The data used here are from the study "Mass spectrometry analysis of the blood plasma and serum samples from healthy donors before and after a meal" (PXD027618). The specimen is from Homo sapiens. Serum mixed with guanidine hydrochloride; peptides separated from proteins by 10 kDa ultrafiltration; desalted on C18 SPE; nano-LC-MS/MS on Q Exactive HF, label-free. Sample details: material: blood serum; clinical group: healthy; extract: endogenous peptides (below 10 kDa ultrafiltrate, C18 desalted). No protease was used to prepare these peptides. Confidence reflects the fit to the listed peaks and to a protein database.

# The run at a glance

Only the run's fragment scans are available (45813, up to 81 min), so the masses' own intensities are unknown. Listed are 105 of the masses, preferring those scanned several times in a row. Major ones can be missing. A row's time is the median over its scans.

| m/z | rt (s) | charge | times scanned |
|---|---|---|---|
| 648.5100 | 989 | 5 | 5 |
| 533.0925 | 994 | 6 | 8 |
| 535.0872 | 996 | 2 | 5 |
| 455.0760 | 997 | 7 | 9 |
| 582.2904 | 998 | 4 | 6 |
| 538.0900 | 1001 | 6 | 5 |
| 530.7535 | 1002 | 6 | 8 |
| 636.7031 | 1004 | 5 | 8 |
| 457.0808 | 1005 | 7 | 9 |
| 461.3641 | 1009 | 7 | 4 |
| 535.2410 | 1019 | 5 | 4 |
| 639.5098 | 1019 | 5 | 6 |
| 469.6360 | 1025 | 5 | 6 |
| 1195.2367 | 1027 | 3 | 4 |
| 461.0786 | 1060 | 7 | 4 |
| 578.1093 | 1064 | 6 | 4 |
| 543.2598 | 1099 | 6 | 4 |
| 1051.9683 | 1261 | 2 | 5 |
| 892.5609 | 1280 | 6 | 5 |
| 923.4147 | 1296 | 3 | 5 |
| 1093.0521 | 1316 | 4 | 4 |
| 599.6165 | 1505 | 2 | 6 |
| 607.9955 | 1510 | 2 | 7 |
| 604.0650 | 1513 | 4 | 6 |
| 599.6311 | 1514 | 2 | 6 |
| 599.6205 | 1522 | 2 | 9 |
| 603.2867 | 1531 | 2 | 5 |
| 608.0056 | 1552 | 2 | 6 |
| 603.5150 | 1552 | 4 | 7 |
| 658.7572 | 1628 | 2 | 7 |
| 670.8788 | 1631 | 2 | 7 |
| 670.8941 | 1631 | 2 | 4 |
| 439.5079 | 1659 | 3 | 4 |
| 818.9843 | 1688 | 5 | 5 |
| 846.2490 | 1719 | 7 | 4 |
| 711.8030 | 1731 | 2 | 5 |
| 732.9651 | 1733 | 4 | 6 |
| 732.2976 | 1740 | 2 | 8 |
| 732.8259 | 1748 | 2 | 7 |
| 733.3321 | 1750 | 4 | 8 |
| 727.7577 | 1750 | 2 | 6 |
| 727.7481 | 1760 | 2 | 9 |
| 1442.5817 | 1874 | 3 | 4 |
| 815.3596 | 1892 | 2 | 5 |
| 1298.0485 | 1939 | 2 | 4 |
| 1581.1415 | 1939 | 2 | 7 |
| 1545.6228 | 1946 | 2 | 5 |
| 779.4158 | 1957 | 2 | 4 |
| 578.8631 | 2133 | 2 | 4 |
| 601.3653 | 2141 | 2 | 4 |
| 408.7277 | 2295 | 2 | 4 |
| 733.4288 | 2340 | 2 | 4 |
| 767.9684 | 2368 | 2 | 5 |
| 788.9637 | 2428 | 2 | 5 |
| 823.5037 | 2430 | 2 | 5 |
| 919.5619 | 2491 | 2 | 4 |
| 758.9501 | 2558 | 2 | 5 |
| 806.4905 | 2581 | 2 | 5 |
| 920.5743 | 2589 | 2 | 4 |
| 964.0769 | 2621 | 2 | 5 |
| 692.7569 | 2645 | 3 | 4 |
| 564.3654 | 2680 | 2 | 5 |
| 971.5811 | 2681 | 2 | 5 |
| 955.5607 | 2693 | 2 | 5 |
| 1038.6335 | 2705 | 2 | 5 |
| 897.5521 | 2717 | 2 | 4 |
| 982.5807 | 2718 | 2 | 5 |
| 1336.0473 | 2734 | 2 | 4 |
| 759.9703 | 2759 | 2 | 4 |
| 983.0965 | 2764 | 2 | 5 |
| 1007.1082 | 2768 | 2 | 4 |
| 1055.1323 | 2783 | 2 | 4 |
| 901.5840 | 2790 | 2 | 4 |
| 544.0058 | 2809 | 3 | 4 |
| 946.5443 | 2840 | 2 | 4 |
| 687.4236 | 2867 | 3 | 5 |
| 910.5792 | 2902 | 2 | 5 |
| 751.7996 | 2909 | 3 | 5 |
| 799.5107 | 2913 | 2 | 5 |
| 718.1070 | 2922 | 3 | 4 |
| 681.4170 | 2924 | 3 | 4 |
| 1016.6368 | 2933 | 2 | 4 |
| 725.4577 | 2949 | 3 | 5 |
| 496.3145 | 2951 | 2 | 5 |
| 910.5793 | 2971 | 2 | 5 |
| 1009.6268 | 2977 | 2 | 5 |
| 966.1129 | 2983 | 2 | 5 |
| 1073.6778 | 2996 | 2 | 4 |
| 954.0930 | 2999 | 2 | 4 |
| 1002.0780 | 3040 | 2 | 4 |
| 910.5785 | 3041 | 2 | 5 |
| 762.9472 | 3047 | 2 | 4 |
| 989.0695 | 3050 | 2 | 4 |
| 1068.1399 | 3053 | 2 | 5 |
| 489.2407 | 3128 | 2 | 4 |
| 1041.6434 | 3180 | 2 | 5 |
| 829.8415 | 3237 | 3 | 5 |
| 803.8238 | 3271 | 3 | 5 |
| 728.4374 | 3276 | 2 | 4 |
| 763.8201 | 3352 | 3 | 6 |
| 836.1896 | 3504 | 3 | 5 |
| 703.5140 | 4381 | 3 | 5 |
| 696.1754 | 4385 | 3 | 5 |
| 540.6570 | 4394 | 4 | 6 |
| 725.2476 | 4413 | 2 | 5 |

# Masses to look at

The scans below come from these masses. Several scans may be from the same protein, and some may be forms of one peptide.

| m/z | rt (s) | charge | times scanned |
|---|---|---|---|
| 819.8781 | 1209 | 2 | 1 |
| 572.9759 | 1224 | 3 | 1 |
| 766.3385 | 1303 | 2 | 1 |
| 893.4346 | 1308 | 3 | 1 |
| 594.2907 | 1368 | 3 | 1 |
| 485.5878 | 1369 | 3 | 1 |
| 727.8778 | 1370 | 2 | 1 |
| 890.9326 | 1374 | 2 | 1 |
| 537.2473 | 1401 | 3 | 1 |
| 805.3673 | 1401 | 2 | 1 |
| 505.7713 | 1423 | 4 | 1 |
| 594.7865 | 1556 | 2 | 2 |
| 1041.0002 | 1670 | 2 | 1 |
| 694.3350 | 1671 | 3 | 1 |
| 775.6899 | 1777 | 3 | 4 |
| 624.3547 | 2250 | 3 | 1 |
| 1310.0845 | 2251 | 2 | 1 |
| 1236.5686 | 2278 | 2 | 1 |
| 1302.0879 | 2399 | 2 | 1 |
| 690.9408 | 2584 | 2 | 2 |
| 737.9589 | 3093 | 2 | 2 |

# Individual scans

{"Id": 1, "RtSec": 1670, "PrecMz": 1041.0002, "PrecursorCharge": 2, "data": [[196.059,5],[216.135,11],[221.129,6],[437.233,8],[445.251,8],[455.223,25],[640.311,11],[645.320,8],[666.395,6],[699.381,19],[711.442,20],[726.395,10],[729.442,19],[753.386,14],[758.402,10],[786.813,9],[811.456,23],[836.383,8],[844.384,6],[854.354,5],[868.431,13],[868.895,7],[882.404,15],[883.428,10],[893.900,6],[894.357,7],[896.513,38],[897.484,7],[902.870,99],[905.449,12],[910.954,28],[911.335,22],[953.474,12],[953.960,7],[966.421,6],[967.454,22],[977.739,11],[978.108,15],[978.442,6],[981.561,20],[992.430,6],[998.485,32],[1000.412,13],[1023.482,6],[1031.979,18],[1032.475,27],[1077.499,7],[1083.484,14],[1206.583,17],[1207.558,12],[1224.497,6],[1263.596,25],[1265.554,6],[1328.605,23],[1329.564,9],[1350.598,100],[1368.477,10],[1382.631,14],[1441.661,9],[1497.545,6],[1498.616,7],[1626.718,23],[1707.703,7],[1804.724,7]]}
Candidate: SLDRNLPSDSQDLGQHGLE [99%]
From: Serglycin (SRGN, P10124)
Peak identities:
455.223: y4
640.311: y6
753.386: y7
868.431: y8
1083.484: y10
1382.631: y13
699.381: b6
883.428: b8
998.485: b9
1328.605: b12
1441.661: b13
1626.718: b15
882.404: b16^2
910.954: b17^2
967.454: b18^2
978.442: y9-18
1031.979: prec-18^2
1032.475: prec-17^2

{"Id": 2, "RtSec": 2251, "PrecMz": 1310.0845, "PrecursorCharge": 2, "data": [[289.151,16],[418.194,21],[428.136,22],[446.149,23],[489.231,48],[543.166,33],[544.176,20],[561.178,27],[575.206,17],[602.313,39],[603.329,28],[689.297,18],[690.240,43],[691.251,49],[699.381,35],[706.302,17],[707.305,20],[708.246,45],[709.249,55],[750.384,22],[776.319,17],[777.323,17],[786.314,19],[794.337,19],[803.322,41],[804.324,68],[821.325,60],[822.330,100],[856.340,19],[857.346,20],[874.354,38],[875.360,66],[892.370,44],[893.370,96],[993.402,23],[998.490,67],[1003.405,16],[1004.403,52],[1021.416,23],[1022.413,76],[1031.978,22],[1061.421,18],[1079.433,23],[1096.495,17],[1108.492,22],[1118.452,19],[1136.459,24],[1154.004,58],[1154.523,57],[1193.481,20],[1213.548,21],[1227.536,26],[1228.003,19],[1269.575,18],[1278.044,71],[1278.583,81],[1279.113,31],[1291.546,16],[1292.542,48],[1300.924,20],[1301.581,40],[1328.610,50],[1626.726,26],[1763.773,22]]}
Relative to scan 1, this peptide measures about 538.17 Da heavier. The peaks in common include that scan's b6, b9, b12 and b15. Shifted by that mass: that scan's y4 to 993.402 (y8 here), y7 to 1291.546 (y11 here).
Candidate: SLDRNLPSDSQDLGQHGLEEDFM[+15.9949] [90%]
From: Serglycin (SRGN, P10124)
Peak identities:
428.136: y3
856.340: y7
993.402: y8
1291.546: y11
699.381: b6
998.490: b9
1213.548: b11
1328.610: b12
1626.726: b15
1763.773: b16
1031.978: b19^2
1096.495: b20^2
1154.004: b21^2
1227.536: b22^2
1301.581: prec-17^2
446.149: int. DSQD
857.346: y7 isotope
1154.523: b21^2 isotope

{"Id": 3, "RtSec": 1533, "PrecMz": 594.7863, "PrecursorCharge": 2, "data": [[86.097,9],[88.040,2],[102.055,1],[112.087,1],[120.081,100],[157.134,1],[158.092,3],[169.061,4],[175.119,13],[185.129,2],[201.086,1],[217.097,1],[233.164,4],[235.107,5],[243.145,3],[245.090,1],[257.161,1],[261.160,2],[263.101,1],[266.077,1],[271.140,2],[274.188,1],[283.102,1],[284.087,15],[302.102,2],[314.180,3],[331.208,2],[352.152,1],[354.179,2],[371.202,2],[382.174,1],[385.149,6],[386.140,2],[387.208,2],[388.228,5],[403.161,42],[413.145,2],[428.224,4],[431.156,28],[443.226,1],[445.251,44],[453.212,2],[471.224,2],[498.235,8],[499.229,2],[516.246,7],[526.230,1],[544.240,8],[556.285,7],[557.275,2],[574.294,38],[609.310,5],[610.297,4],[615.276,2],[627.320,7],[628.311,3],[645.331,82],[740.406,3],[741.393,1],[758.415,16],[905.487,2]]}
Candidate: no peptide assigned

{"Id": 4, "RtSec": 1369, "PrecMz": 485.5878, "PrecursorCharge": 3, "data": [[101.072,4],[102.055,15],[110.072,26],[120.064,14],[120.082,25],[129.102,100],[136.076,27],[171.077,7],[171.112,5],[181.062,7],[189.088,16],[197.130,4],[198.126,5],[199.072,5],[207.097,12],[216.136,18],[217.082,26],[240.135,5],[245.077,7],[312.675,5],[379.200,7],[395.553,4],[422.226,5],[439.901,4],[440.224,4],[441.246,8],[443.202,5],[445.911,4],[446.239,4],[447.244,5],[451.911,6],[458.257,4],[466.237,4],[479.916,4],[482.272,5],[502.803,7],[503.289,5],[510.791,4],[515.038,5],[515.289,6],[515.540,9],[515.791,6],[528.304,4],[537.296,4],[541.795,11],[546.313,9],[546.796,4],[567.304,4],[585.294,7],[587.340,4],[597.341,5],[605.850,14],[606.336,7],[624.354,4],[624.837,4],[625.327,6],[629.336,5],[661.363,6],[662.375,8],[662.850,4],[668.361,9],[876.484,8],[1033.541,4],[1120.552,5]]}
Candidate: DEKLRDLYSKST [99%]
From: Apolipoprotein C-II (APOC2, P02655)
Peak identities:
120.064: y1
207.097: y2
422.226: y4
585.294: y5
541.795: y9^2
605.850: y10^2
447.244: y11^3
245.077: b2
379.200: b6^2
1033.541: b8
1120.552: b9
624.837: b10^2
668.361: b11^2
102.055: y1-18
189.088: y2-18
597.341: y10-17^2
661.363: y11-18^2
624.354: b5-18
625.327: b5-17
312.675: b5-18^2
217.082: a2
479.916: prec-17^3
466.237: int. YSKS
136.076: Imm-Y

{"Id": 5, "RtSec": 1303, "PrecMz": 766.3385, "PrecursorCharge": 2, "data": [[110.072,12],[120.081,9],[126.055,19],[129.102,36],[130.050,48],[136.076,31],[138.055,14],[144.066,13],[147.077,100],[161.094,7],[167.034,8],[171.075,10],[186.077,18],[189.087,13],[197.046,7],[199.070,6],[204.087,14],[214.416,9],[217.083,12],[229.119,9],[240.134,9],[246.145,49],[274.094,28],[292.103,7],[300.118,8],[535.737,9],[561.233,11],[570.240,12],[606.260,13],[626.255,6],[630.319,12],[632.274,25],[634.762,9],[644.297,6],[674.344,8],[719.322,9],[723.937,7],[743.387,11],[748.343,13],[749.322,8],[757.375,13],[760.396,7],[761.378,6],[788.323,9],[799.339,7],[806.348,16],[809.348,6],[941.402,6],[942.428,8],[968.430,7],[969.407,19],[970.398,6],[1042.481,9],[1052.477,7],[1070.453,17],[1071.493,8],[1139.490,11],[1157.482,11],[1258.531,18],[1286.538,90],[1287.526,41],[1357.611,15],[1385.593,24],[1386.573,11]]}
Candidate: GRTMADSSYTSEVQ [99%]
From: Fermitin family homolog 3 (FERMT3, Q86UX7)
Peak identities:
147.077: y1
246.145: y2
632.274: b6
719.322: b7
806.348: b8
969.407: b9
1070.453: b10
535.737: b10^2
1157.482: b11
1286.538: b12
1385.593: b13
130.050: y1-17
229.119: y2-17
788.323: b8-18
1139.490: b11-18
570.240: b11-18^2
634.762: b12-18^2
941.402: a9
1258.531: a12
1357.611: a13
161.094: int. TS-28
171.075: int. TS-18
189.087: int. TS
199.070: int. SE-18
217.083: int. SE
136.076: Imm-Y
970.398: b9 isotope
1287.526: b12 isotope

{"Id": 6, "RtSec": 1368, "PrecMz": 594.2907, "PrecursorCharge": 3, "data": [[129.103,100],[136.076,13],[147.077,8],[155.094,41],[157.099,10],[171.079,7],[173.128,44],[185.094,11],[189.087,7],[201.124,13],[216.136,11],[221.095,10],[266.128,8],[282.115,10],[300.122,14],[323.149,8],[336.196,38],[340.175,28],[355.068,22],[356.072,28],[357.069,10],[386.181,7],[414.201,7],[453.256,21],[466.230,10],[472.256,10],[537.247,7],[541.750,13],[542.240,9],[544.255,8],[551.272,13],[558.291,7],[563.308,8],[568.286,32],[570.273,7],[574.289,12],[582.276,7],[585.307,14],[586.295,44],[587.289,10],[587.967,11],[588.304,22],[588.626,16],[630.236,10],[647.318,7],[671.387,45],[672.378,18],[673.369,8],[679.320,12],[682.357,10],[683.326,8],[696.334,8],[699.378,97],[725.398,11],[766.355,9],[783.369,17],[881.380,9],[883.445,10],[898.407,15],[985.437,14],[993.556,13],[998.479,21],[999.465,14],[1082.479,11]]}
Relative to scan 1, the neutral mass is about 300.14 Da lighter. Shared peaks include scan 1's b6, b8 and b9. Moved by the same mass: scan 1's y6 to 340.175 (y3 here), y7 to 453.256 (y4 here), y8 to 568.286 (y5 here), y13 to 1082.479 (y10 here).
Candidate: SLDRNLPSDSQDLGQH-[-0.9840] [99%]
From: Serglycin (SRGN, P10124)
Peak identities:
155.094: y1
340.175: y3
453.256: y4
568.286: y5
696.334: y6
783.369: y7
898.407: y8
985.437: y9
1082.479: y10
541.750: y10^2
201.124: b2
472.256: b4
586.295: b5
699.378: b6
883.445: b8
998.479: b9
266.128: y2-17
323.149: y3-17
551.272: y5-17
679.320: y6-17
766.355: y7-17
881.380: y8-17
682.357: b6-17
173.128: a2
671.387: a6
588.304: prec-18^3
588.626: prec-17^3
157.099: int. PS-28
185.094: int. PS
300.122: int. PSD
386.181: int. DRN
414.201: int. QDLG
630.236: int. PSDSQD
587.289: b5 isotope
999.465: b9 isotope

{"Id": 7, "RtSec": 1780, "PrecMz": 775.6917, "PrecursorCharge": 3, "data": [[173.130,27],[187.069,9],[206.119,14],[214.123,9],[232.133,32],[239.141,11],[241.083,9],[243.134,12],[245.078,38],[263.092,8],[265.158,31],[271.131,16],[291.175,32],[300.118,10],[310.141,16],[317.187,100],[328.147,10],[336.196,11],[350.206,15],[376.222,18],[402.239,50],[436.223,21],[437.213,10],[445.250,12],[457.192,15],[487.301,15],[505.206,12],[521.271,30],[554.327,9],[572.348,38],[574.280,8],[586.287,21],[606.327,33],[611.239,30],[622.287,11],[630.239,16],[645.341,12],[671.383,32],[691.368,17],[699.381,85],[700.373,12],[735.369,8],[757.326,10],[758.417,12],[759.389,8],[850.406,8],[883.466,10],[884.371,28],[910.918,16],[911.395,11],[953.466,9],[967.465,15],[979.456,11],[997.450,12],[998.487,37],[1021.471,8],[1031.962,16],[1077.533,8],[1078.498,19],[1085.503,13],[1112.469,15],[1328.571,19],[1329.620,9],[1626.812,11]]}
Against scan 1, this peptide measures about 244.07 Da heavier. Shared peaks include that scan's b6, b9 and b18^2. Moved by the same mass: scan 1's y6 to 884.371 (y8 here), y7 to 997.450 (y9 here).
Candidate: SLDRNLPSDSQDLGQHGLEED [99%]
From: Serglycin (SRGN, P10124)
Peak identities:
263.092: y2
505.206: y4
884.371: y8
997.450: y9
1112.469: y10
586.287: b5
699.381: b6
350.206: b6^2
883.466: b8
998.487: b9
1085.503: b10
1328.571: b12
1626.812: b15
910.918: b17^2
967.465: b18^2
1031.962: b19^2
245.078: y2-18
979.456: y9-18
173.130: a2
671.383: a6
300.118: int. PSD
436.223: int. LGQH
437.213: int. HGLE
630.239: int. PSDSQD
700.373: b6 isotope

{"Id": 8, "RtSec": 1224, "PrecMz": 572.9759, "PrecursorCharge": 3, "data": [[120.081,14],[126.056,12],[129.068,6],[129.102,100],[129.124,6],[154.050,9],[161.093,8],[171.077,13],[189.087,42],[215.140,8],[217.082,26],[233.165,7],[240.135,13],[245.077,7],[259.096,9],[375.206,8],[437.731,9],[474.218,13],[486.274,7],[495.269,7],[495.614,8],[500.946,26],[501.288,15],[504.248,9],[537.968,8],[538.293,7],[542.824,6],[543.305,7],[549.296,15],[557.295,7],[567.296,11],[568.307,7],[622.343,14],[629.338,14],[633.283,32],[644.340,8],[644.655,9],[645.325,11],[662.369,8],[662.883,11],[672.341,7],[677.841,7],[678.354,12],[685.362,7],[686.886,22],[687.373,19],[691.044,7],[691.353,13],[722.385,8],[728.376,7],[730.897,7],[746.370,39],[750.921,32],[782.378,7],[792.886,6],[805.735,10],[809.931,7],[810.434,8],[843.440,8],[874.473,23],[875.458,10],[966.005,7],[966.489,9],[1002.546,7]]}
Candidate: SEKEIQKKIEEERA [99%]
From: Nexilin (NEXN, Q0ZGT2)
Peak identities:
375.206: y3
504.248: y4
633.283: y5
746.370: y6
874.473: y7
437.731: y7^2
1002.546: y8
622.343: y10^2
686.886: y11^2
750.921: y12^2
500.946: y12^3
217.082: b2
474.218: b4
843.440: b7
486.274: b8^2
542.824: b9^2
728.376: y6-18
557.295: y9-17^2
678.354: y11-17^2
662.883: b11-18^2
189.087: a2
567.296: prec-17^3
259.096: int. EE
501.288: y12^3 isotope

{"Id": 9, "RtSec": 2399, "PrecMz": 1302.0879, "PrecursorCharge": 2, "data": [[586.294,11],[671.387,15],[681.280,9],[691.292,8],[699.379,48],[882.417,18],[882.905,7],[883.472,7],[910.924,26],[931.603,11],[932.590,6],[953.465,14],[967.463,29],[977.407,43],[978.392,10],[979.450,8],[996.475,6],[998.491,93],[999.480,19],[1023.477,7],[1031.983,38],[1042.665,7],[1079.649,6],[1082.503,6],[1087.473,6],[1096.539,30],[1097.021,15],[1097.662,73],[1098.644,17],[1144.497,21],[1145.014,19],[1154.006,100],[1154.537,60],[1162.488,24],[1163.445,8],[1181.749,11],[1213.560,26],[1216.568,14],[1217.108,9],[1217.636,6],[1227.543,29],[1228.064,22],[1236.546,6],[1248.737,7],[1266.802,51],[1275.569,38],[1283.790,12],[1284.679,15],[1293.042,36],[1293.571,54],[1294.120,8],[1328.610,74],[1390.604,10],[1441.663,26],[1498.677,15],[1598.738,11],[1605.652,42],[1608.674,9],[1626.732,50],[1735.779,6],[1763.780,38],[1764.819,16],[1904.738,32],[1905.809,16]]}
Against scan 2, this peptide measures about 15.99 Da lighter. Recurring here: scan 2's b9, b11, b12, b15, b16, b19^2, b21^2 and b22^2. Moved by the same mass: that scan's y8 to 977.407, y11 to 1275.569.
Candidate: SLDRNLPSDSQDLGQHGLEEDFM [99%]
From: Serglycin (SRGN, P10124)
Peak identities:
977.407: y8
1162.488: y10
1275.569: y11
1390.604: y12
1605.652: y14
1904.738: y17
1144.497: y20^2
586.294: b5
699.379: b6
883.472: b8
998.491: b9
1213.560: b11
1328.610: b12
1441.663: b13
1498.677: b14
1626.732: b15
1763.780: b16
882.417: b16^2
910.924: b17^2
967.463: b18^2
1031.983: b19^2
1096.539: b20^2
1154.006: b21^2
1227.543: b22^2
1087.473: y9-18
1023.477: b19-17^2
1145.014: b21-18^2
671.387: a6
1293.042: prec-18^2
1293.571: prec-17^2
882.905: b16^2 isotope
999.480: b9 isotope
1228.064: b22^2 isotope

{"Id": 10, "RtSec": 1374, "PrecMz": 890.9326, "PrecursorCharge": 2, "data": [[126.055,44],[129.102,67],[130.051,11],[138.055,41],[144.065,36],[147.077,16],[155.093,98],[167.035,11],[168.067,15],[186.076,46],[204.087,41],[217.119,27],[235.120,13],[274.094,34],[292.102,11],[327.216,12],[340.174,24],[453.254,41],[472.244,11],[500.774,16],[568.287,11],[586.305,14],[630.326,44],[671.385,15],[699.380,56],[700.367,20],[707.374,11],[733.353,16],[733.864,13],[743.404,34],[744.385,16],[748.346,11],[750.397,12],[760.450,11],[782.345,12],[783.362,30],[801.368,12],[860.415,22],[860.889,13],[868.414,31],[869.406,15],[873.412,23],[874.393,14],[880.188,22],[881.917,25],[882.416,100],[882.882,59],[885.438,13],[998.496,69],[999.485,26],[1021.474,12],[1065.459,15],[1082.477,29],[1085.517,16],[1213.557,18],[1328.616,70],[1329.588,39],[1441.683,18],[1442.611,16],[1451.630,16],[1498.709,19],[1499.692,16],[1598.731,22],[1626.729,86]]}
Same neutral mass as scan 6, at another charge and at about the same time. The peaks in common include that scan's b6, b9, y1, y3, y4, y5, y7 and y10.
Candidate: SLDRNLPSDSQDLGQH-[-0.9840] [99%]
From: Serglycin (SRGN, P10124)
Peak identities:
155.093: y1
340.174: y3
453.254: y4
568.287: y5
783.362: y7
1082.477: y10
733.353: y13^2
472.244: b4
586.305: b5
699.380: b6
998.496: b9
1085.517: b10
1213.557: b11
1328.616: b12
1441.683: b13
1498.709: b14
1626.729: b15
1065.459: y10-17
782.345: y14-17^2
671.385: a6
881.917: prec-18^2
882.416: prec-17^2
733.864: y13^2 isotope
999.485: b9 isotope
1499.692: b14 isotope

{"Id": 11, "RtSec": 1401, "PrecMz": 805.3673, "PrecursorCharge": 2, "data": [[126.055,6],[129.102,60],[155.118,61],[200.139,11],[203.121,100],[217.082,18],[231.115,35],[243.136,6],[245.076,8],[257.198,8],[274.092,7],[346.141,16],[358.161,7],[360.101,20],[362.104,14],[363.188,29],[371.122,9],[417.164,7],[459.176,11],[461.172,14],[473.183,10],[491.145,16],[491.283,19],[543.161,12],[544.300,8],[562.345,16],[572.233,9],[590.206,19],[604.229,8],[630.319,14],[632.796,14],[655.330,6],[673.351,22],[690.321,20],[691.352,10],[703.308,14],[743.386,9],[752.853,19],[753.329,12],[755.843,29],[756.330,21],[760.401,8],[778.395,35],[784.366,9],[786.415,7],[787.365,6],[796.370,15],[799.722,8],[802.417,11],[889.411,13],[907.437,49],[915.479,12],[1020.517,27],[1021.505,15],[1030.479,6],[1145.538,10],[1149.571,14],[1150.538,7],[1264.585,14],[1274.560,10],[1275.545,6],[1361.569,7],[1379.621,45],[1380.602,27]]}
Candidate: VMDDEIESEAKKES [99%]
From: Nexilin (NEXN, Q0ZGT2)
Peak identities:
363.188: y3
491.283: y4
691.352: y6
778.395: y7
907.437: y8
1020.517: y9
1149.571: y10
1264.585: y11
632.796: y11^2
1379.621: y12
690.321: y12^2
755.843: y13^2
231.115: b2
346.141: b3
461.172: b4
590.206: b5
703.308: b6
752.853: b13^2
217.082: y2-18
544.300: y5-18
673.351: y6-18
760.401: y7-18
889.411: y8-18
1361.569: y12-18
203.121: a2
796.370: prec-18^2
200.139: int. AK
243.136: int. EI
245.076: int. DE
257.198: int. KK
358.161: int. DEI
360.101: int. DDE
362.104: int. MDD
417.164: int. ESEA
473.183: int. DDEI
491.145: int. MDDE
1021.505: y9 isotope
1380.602: y12 isotope

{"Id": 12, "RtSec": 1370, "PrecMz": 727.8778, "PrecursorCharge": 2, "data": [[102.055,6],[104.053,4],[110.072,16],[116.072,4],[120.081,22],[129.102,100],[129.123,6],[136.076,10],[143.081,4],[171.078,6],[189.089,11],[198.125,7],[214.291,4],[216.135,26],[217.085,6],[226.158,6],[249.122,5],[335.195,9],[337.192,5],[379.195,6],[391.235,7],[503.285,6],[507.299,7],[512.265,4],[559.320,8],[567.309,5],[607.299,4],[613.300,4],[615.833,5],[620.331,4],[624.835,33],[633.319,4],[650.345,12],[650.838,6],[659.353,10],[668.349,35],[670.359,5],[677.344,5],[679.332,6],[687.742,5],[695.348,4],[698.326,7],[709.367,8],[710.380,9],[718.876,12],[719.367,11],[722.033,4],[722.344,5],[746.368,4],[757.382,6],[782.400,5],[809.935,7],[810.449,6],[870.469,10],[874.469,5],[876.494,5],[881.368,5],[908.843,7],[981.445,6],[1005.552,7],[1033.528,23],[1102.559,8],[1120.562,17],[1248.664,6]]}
The same neutral mass as scan 4, in a different charge state and at about the same time. Recurring here: scan 4's b6^2, b8, b9, b10^2 and b11^2.
Candidate: DEKLRDLYSKST [99%]
From: Apolipoprotein C-II (APOC2, P02655)
Peak identities:
335.195: y3
670.359: y11^2
757.382: b6
379.195: b6^2
870.469: b7
1033.528: b8
1120.562: b9
1248.664: b10
624.835: b10^2
668.349: b11^2
102.055: y1-18
189.089: y2-18
1102.559: b9-18
615.833: b10-18^2
659.353: b11-18^2
217.085: a2
718.876: prec-18^2
719.367: prec-17^2
136.076: Imm-Y

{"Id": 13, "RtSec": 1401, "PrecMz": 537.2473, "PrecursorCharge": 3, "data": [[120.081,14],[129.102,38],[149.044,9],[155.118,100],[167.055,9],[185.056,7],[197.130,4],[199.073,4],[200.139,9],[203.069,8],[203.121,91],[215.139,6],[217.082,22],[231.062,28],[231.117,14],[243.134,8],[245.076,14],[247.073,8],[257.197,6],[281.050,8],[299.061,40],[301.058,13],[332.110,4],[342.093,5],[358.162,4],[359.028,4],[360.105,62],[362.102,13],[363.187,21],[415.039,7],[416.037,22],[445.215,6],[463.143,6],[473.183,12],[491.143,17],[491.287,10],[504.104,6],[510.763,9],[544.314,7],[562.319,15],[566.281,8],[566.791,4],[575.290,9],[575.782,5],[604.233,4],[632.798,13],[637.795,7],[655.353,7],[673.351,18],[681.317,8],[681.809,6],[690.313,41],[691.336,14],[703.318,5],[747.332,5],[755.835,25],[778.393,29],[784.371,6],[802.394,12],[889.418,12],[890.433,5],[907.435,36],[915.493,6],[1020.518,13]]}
Same neutral mass as scan 11, at another charge and at about the same time. Recurring here: that scan's y3, y4, y7, y8, y9, y11^2, y12^2 and y13^2.
Candidate: VMDDEIESEAKKES [99%]
From: Nexilin (NEXN, Q0ZGT2)
Peak identities:
363.187: y3
491.287: y4
562.319: y5
778.393: y7
907.435: y8
1020.518: y9
510.763: y9^2
575.290: y10^2
632.798: y11^2
690.313: y12^2
755.835: y13^2
231.117: b2
217.082: y2-18
544.314: y5-18
673.351: y6-18
889.418: y8-18
445.215: y8-18^2
566.281: y10-18^2
203.121: a2
200.139: int. AK
203.069: int. DD-28
215.139: int. EI-28
231.062: int. DD
243.134: int. EI
245.076: int. DE
247.073: int. MD
257.197: int. KK
342.093: int. DDE-18
358.162: int. DEI
360.105: int. DDE
362.102: int. MDD
473.183: int. DDEI
491.143: int. MDDE
566.791: y10-18^2 isotope
575.782: y10^2 isotope
890.433: y8-18 isotope

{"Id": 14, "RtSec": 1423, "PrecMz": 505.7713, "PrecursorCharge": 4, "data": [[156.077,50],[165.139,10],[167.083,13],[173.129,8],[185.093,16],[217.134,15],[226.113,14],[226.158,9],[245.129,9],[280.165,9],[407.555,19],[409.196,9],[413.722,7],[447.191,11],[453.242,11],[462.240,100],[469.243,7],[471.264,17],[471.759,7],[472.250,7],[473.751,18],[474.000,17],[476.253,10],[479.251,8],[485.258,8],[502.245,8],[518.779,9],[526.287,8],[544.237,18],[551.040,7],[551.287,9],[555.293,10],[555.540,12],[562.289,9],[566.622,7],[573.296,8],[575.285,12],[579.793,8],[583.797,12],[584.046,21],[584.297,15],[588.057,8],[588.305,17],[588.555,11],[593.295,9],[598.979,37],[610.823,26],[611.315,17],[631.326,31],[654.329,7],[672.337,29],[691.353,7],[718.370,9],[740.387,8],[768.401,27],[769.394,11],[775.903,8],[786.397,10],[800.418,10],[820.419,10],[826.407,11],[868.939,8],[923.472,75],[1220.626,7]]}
Candidate: KPPFSDKPSIPAGRSLGEH [99%]
From: Lymphocyte cytosolic protein 2 (LCP2, Q13094)
Peak identities:
156.077: y1
826.407: y8
413.722: y8^2
923.472: y9
462.240: y9^2
518.779: y10^2
562.289: y11^2
1220.626: y12
610.823: y12^2
407.555: y12^3
775.903: y15^2
566.622: y16^3
598.979: y17^3
631.326: y18^3
473.751: y18^4
226.158: b2
672.337: b6
800.418: b7
453.242: b4-17
654.329: b6-18
167.083: int. PS-18
185.093: int. PS
217.134: int. PF-28
245.129: int. PF
447.191: int. PFSD
544.237: int. PPFSD
575.285: int. PFSDK
474.000: y18^4 isotope
611.315: y12^2 isotope

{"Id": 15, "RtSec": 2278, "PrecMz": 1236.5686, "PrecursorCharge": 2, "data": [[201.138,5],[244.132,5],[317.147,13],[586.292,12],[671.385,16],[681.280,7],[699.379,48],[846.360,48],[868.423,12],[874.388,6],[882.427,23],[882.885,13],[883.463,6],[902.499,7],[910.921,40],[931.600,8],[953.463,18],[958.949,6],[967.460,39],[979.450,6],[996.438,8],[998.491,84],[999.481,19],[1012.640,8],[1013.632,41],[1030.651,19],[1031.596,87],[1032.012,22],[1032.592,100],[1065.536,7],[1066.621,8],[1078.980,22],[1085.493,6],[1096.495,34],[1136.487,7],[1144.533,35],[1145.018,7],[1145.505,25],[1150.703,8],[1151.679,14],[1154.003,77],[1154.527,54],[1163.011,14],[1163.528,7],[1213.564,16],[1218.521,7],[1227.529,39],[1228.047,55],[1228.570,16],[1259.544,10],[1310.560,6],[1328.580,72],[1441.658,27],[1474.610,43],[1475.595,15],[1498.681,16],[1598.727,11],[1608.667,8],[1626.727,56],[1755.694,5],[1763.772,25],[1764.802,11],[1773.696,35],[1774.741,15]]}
Against scan 9, this peptide measures about 131.04 Da lighter. Shared peaks include that scan's b13, b14, b15, b16, b16^2, b17^2, b18^2 and b21^2. Shifted by that mass: scan 9's y8 to 846.360 (y7 here), y11 to 1144.533 (y10 here), y12 to 1259.544 (y11 here), y14 to 1474.610 (y13 here), y17 to 1773.696 (y16 here).
Candidate: SLDRNLPSDSQDLGQHGLEEDF [99%]
From: Serglycin (SRGN, P10124)
Peak identities:
846.360: y7
1144.533: y10
1259.544: y11
1474.610: y13
1773.696: y16
1078.980: y19^2
1136.487: y20^2
586.292: b5
699.379: b6
883.463: b8
998.491: b9
1085.493: b10
1213.564: b11
1328.580: b12
1441.658: b13
1498.681: b14
1626.727: b15
1763.772: b16
882.427: b16^2
910.921: b17^2
967.460: b18^2
1032.012: b19^2
1096.495: b20^2
1154.003: b21^2
1755.694: y16-18
1310.560: b12-18
958.949: b18-17^2
1145.018: b21-18^2
1145.505: b21-17^2
1227.529: prec-18^2
1228.047: prec-17^2
999.481: b9 isotope
1475.595: y13 isotope
1764.802: b16 isotope

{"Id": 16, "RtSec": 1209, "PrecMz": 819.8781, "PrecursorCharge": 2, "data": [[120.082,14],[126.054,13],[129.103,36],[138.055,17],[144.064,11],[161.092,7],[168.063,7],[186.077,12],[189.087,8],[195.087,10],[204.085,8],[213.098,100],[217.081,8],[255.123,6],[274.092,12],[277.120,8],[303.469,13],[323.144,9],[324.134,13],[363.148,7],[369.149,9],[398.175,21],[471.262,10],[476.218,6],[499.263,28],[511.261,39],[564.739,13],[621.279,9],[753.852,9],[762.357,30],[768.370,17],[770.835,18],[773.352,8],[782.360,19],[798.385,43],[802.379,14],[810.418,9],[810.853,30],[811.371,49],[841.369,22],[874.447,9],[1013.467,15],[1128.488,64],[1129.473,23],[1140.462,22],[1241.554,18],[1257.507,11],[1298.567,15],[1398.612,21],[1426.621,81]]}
Candidate: DRNLPSDSQDLGQHG [99%]
From: Serglycin (SRGN, P10124)
Peak identities:
213.098: y2
398.175: y4
511.261: y5
841.369: y8
1140.462: y11
762.357: y14^2
499.263: b4
798.385: b7
1013.467: b9
1128.488: b10
564.739: b10^2
1241.554: b11
621.279: b11^2
1298.567: b12
1426.621: b13
782.360: b14^2
195.087: y2-18
323.144: y3-18
324.134: y3-17
753.852: y14-17^2
369.149: b3-17
773.352: b14-18^2
471.262: a4
810.853: prec-18^2
811.371: prec-17^2
1129.473: b10 isotope

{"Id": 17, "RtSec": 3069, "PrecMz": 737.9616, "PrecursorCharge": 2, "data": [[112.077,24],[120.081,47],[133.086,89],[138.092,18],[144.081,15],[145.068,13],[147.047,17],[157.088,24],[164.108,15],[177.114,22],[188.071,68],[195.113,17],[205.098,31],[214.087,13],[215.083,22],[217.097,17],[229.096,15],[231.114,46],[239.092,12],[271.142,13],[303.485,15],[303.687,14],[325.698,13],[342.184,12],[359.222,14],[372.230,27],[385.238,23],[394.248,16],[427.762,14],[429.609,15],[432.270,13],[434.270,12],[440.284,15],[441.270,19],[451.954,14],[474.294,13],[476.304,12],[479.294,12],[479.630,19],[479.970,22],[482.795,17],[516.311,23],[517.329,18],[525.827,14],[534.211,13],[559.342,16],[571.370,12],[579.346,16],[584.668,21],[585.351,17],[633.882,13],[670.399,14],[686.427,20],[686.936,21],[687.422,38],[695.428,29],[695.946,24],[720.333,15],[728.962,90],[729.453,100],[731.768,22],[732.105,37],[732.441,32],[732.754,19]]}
Candidate: no reliable match

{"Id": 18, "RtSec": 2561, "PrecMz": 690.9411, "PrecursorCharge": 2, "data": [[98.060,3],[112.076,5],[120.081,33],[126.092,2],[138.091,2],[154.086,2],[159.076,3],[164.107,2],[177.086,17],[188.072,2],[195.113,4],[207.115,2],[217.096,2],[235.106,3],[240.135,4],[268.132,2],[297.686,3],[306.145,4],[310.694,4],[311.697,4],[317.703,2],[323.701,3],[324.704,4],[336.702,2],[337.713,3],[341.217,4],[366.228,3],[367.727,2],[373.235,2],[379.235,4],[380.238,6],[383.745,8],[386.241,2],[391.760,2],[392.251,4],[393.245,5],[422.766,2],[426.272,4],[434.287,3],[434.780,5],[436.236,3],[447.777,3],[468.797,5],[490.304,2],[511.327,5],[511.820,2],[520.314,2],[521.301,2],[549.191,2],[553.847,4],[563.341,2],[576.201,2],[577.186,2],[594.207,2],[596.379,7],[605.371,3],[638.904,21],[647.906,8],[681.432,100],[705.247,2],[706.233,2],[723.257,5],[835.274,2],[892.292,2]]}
Candidate: unidentified

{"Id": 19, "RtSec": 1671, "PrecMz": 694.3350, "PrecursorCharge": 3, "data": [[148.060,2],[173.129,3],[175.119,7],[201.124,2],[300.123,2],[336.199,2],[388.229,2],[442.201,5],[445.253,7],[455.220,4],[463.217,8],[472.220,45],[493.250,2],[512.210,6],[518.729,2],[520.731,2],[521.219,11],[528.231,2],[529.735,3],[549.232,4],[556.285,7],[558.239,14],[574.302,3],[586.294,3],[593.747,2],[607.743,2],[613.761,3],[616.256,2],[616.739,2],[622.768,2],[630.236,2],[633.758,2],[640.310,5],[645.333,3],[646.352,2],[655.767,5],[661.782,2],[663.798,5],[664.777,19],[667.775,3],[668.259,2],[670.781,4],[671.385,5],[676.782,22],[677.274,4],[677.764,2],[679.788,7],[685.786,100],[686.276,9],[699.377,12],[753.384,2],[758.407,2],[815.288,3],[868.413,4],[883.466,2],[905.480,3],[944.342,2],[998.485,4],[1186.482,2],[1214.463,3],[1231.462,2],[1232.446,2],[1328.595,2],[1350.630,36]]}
Same neutral mass as scan 1, in a different charge state and at about the same time. Recurring here: scan 1's b6, b9, b12, y4, y6, y7 and y8.
Candidate: SLDRNLPSDSQDLGQHGLE [90%]
From: Serglycin (SRGN, P10124)
Peak identities:
148.060: y1
455.220: y4
640.310: y6
753.384: y7
868.413: y8
201.124: b2
586.294: b5
699.377: b6
883.466: b8
998.485: b9
1328.595: b12
173.129: a2
671.385: a6

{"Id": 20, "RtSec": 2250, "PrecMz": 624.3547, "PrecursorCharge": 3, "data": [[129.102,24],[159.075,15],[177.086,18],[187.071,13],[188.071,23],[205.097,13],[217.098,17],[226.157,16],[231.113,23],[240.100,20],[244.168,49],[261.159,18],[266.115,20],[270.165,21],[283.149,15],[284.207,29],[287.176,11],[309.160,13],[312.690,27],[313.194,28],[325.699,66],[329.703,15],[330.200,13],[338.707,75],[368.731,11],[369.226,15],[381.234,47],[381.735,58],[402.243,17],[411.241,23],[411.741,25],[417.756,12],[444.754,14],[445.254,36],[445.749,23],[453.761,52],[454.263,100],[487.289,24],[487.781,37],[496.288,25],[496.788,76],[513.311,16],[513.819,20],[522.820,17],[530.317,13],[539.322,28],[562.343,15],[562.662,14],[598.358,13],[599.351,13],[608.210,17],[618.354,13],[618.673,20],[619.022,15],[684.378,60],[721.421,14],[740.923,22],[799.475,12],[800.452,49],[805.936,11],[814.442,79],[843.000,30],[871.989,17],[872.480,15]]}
Candidate: GESNKIPRLRTDLFPK [90%]
From: Serglycin (SRGN, P10124)
Peak identities:
244.168: y2
799.475: y13^2
843.000: y14^2
562.343: y14^3
187.071: b2
684.378: b12^2
740.923: b13^2
814.442: b14^2
129.102: y1-18
226.157: y2-18
487.289: y4-17
805.936: b14-17^2
159.075: a2
618.354: prec-18^3
618.673: prec-17^3

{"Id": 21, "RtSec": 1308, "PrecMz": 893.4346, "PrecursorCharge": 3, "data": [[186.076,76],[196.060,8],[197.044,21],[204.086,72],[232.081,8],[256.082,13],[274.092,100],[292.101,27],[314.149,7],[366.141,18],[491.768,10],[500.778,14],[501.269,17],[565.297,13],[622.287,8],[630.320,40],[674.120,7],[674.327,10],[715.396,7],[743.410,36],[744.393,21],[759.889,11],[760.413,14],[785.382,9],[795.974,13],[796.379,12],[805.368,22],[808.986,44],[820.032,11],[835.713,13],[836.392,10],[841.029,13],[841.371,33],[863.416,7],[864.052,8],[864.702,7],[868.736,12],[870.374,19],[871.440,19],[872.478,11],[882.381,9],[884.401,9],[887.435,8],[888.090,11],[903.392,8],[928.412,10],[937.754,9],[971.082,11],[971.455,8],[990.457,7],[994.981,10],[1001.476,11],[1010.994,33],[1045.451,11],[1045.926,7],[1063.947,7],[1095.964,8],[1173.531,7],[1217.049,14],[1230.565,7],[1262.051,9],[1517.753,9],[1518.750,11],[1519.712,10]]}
Candidate: KERSEEIEQTSLSSKNESAGPESR [90%]
From: Regulator of G-protein signaling 22 (RGS22, Q8NE09)
Peak identities:
501.269: b4
630.320: b5
872.478: b7
1001.476: b8
565.297: b9^2
1230.565: b10
1517.753: b13
928.412: y9-18
887.435: prec-18^3
1518.750: b13 isotope

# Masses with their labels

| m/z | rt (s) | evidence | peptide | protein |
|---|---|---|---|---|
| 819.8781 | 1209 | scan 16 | DRNLPSDSQDLGQHG | SRGN |
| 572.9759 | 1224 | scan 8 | SEKEIQKKIEEERA | NEXN |
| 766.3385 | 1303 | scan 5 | GRTMADSSYTSEVQ | FERMT3 |
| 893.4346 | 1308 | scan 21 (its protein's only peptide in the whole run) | KERSEEIEQTSLSSKNESAGPESR | RGS22 (rests on one peptide) |
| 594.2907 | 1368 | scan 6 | SLDRNLPSDSQDLGQH-[-0.9840] | SRGN |
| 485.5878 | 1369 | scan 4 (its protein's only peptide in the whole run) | DEKLRDLYSKST | APOC2 (rests on one peptide) |
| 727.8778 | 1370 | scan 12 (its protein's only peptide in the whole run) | DEKLRDLYSKST | APOC2 (rests on one peptide) |
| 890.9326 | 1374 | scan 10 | SLDRNLPSDSQDLGQH-[-0.9840] | SRGN |
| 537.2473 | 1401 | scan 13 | VMDDEIESEAKKES | NEXN |
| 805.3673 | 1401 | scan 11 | VMDDEIESEAKKES | NEXN |
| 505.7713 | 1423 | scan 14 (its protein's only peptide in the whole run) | KPPFSDKPSIPAGRSLGEH | LCP2 (rests on one peptide) |
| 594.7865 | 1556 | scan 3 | unknown | - |
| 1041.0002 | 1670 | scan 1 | SLDRNLPSDSQDLGQHGLE | SRGN |
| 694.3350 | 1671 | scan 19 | SLDRNLPSDSQDLGQHGLE | SRGN |
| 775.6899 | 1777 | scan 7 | SLDRNLPSDSQDLGQHGLEED | SRGN |
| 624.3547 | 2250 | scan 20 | GESNKIPRLRTDLFPK | SRGN |
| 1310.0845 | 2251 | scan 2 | SLDRNLPSDSQDLGQHGLEEDFM[+15.9949] | SRGN |
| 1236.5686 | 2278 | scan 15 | SLDRNLPSDSQDLGQHGLEEDF | SRGN |
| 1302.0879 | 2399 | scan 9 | SLDRNLPSDSQDLGQHGLEEDFM | SRGN |
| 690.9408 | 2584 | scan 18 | unknown | - |
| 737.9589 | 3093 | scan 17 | unknown | - |

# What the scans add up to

- Scans 1, 2, 6, 7, 9, 10, 15, 16, 19 and 20: 7 peptides of Serglycin (SRGN, P10124). These scans cover residues 62-77 and 135-157 of its 158 residues.
- Scans 8, 11 and 13: 2 peptides of Nexilin (NEXN, Q0ZGT2). These scans cover residues 228-241 and 459-472 of its 675 residues.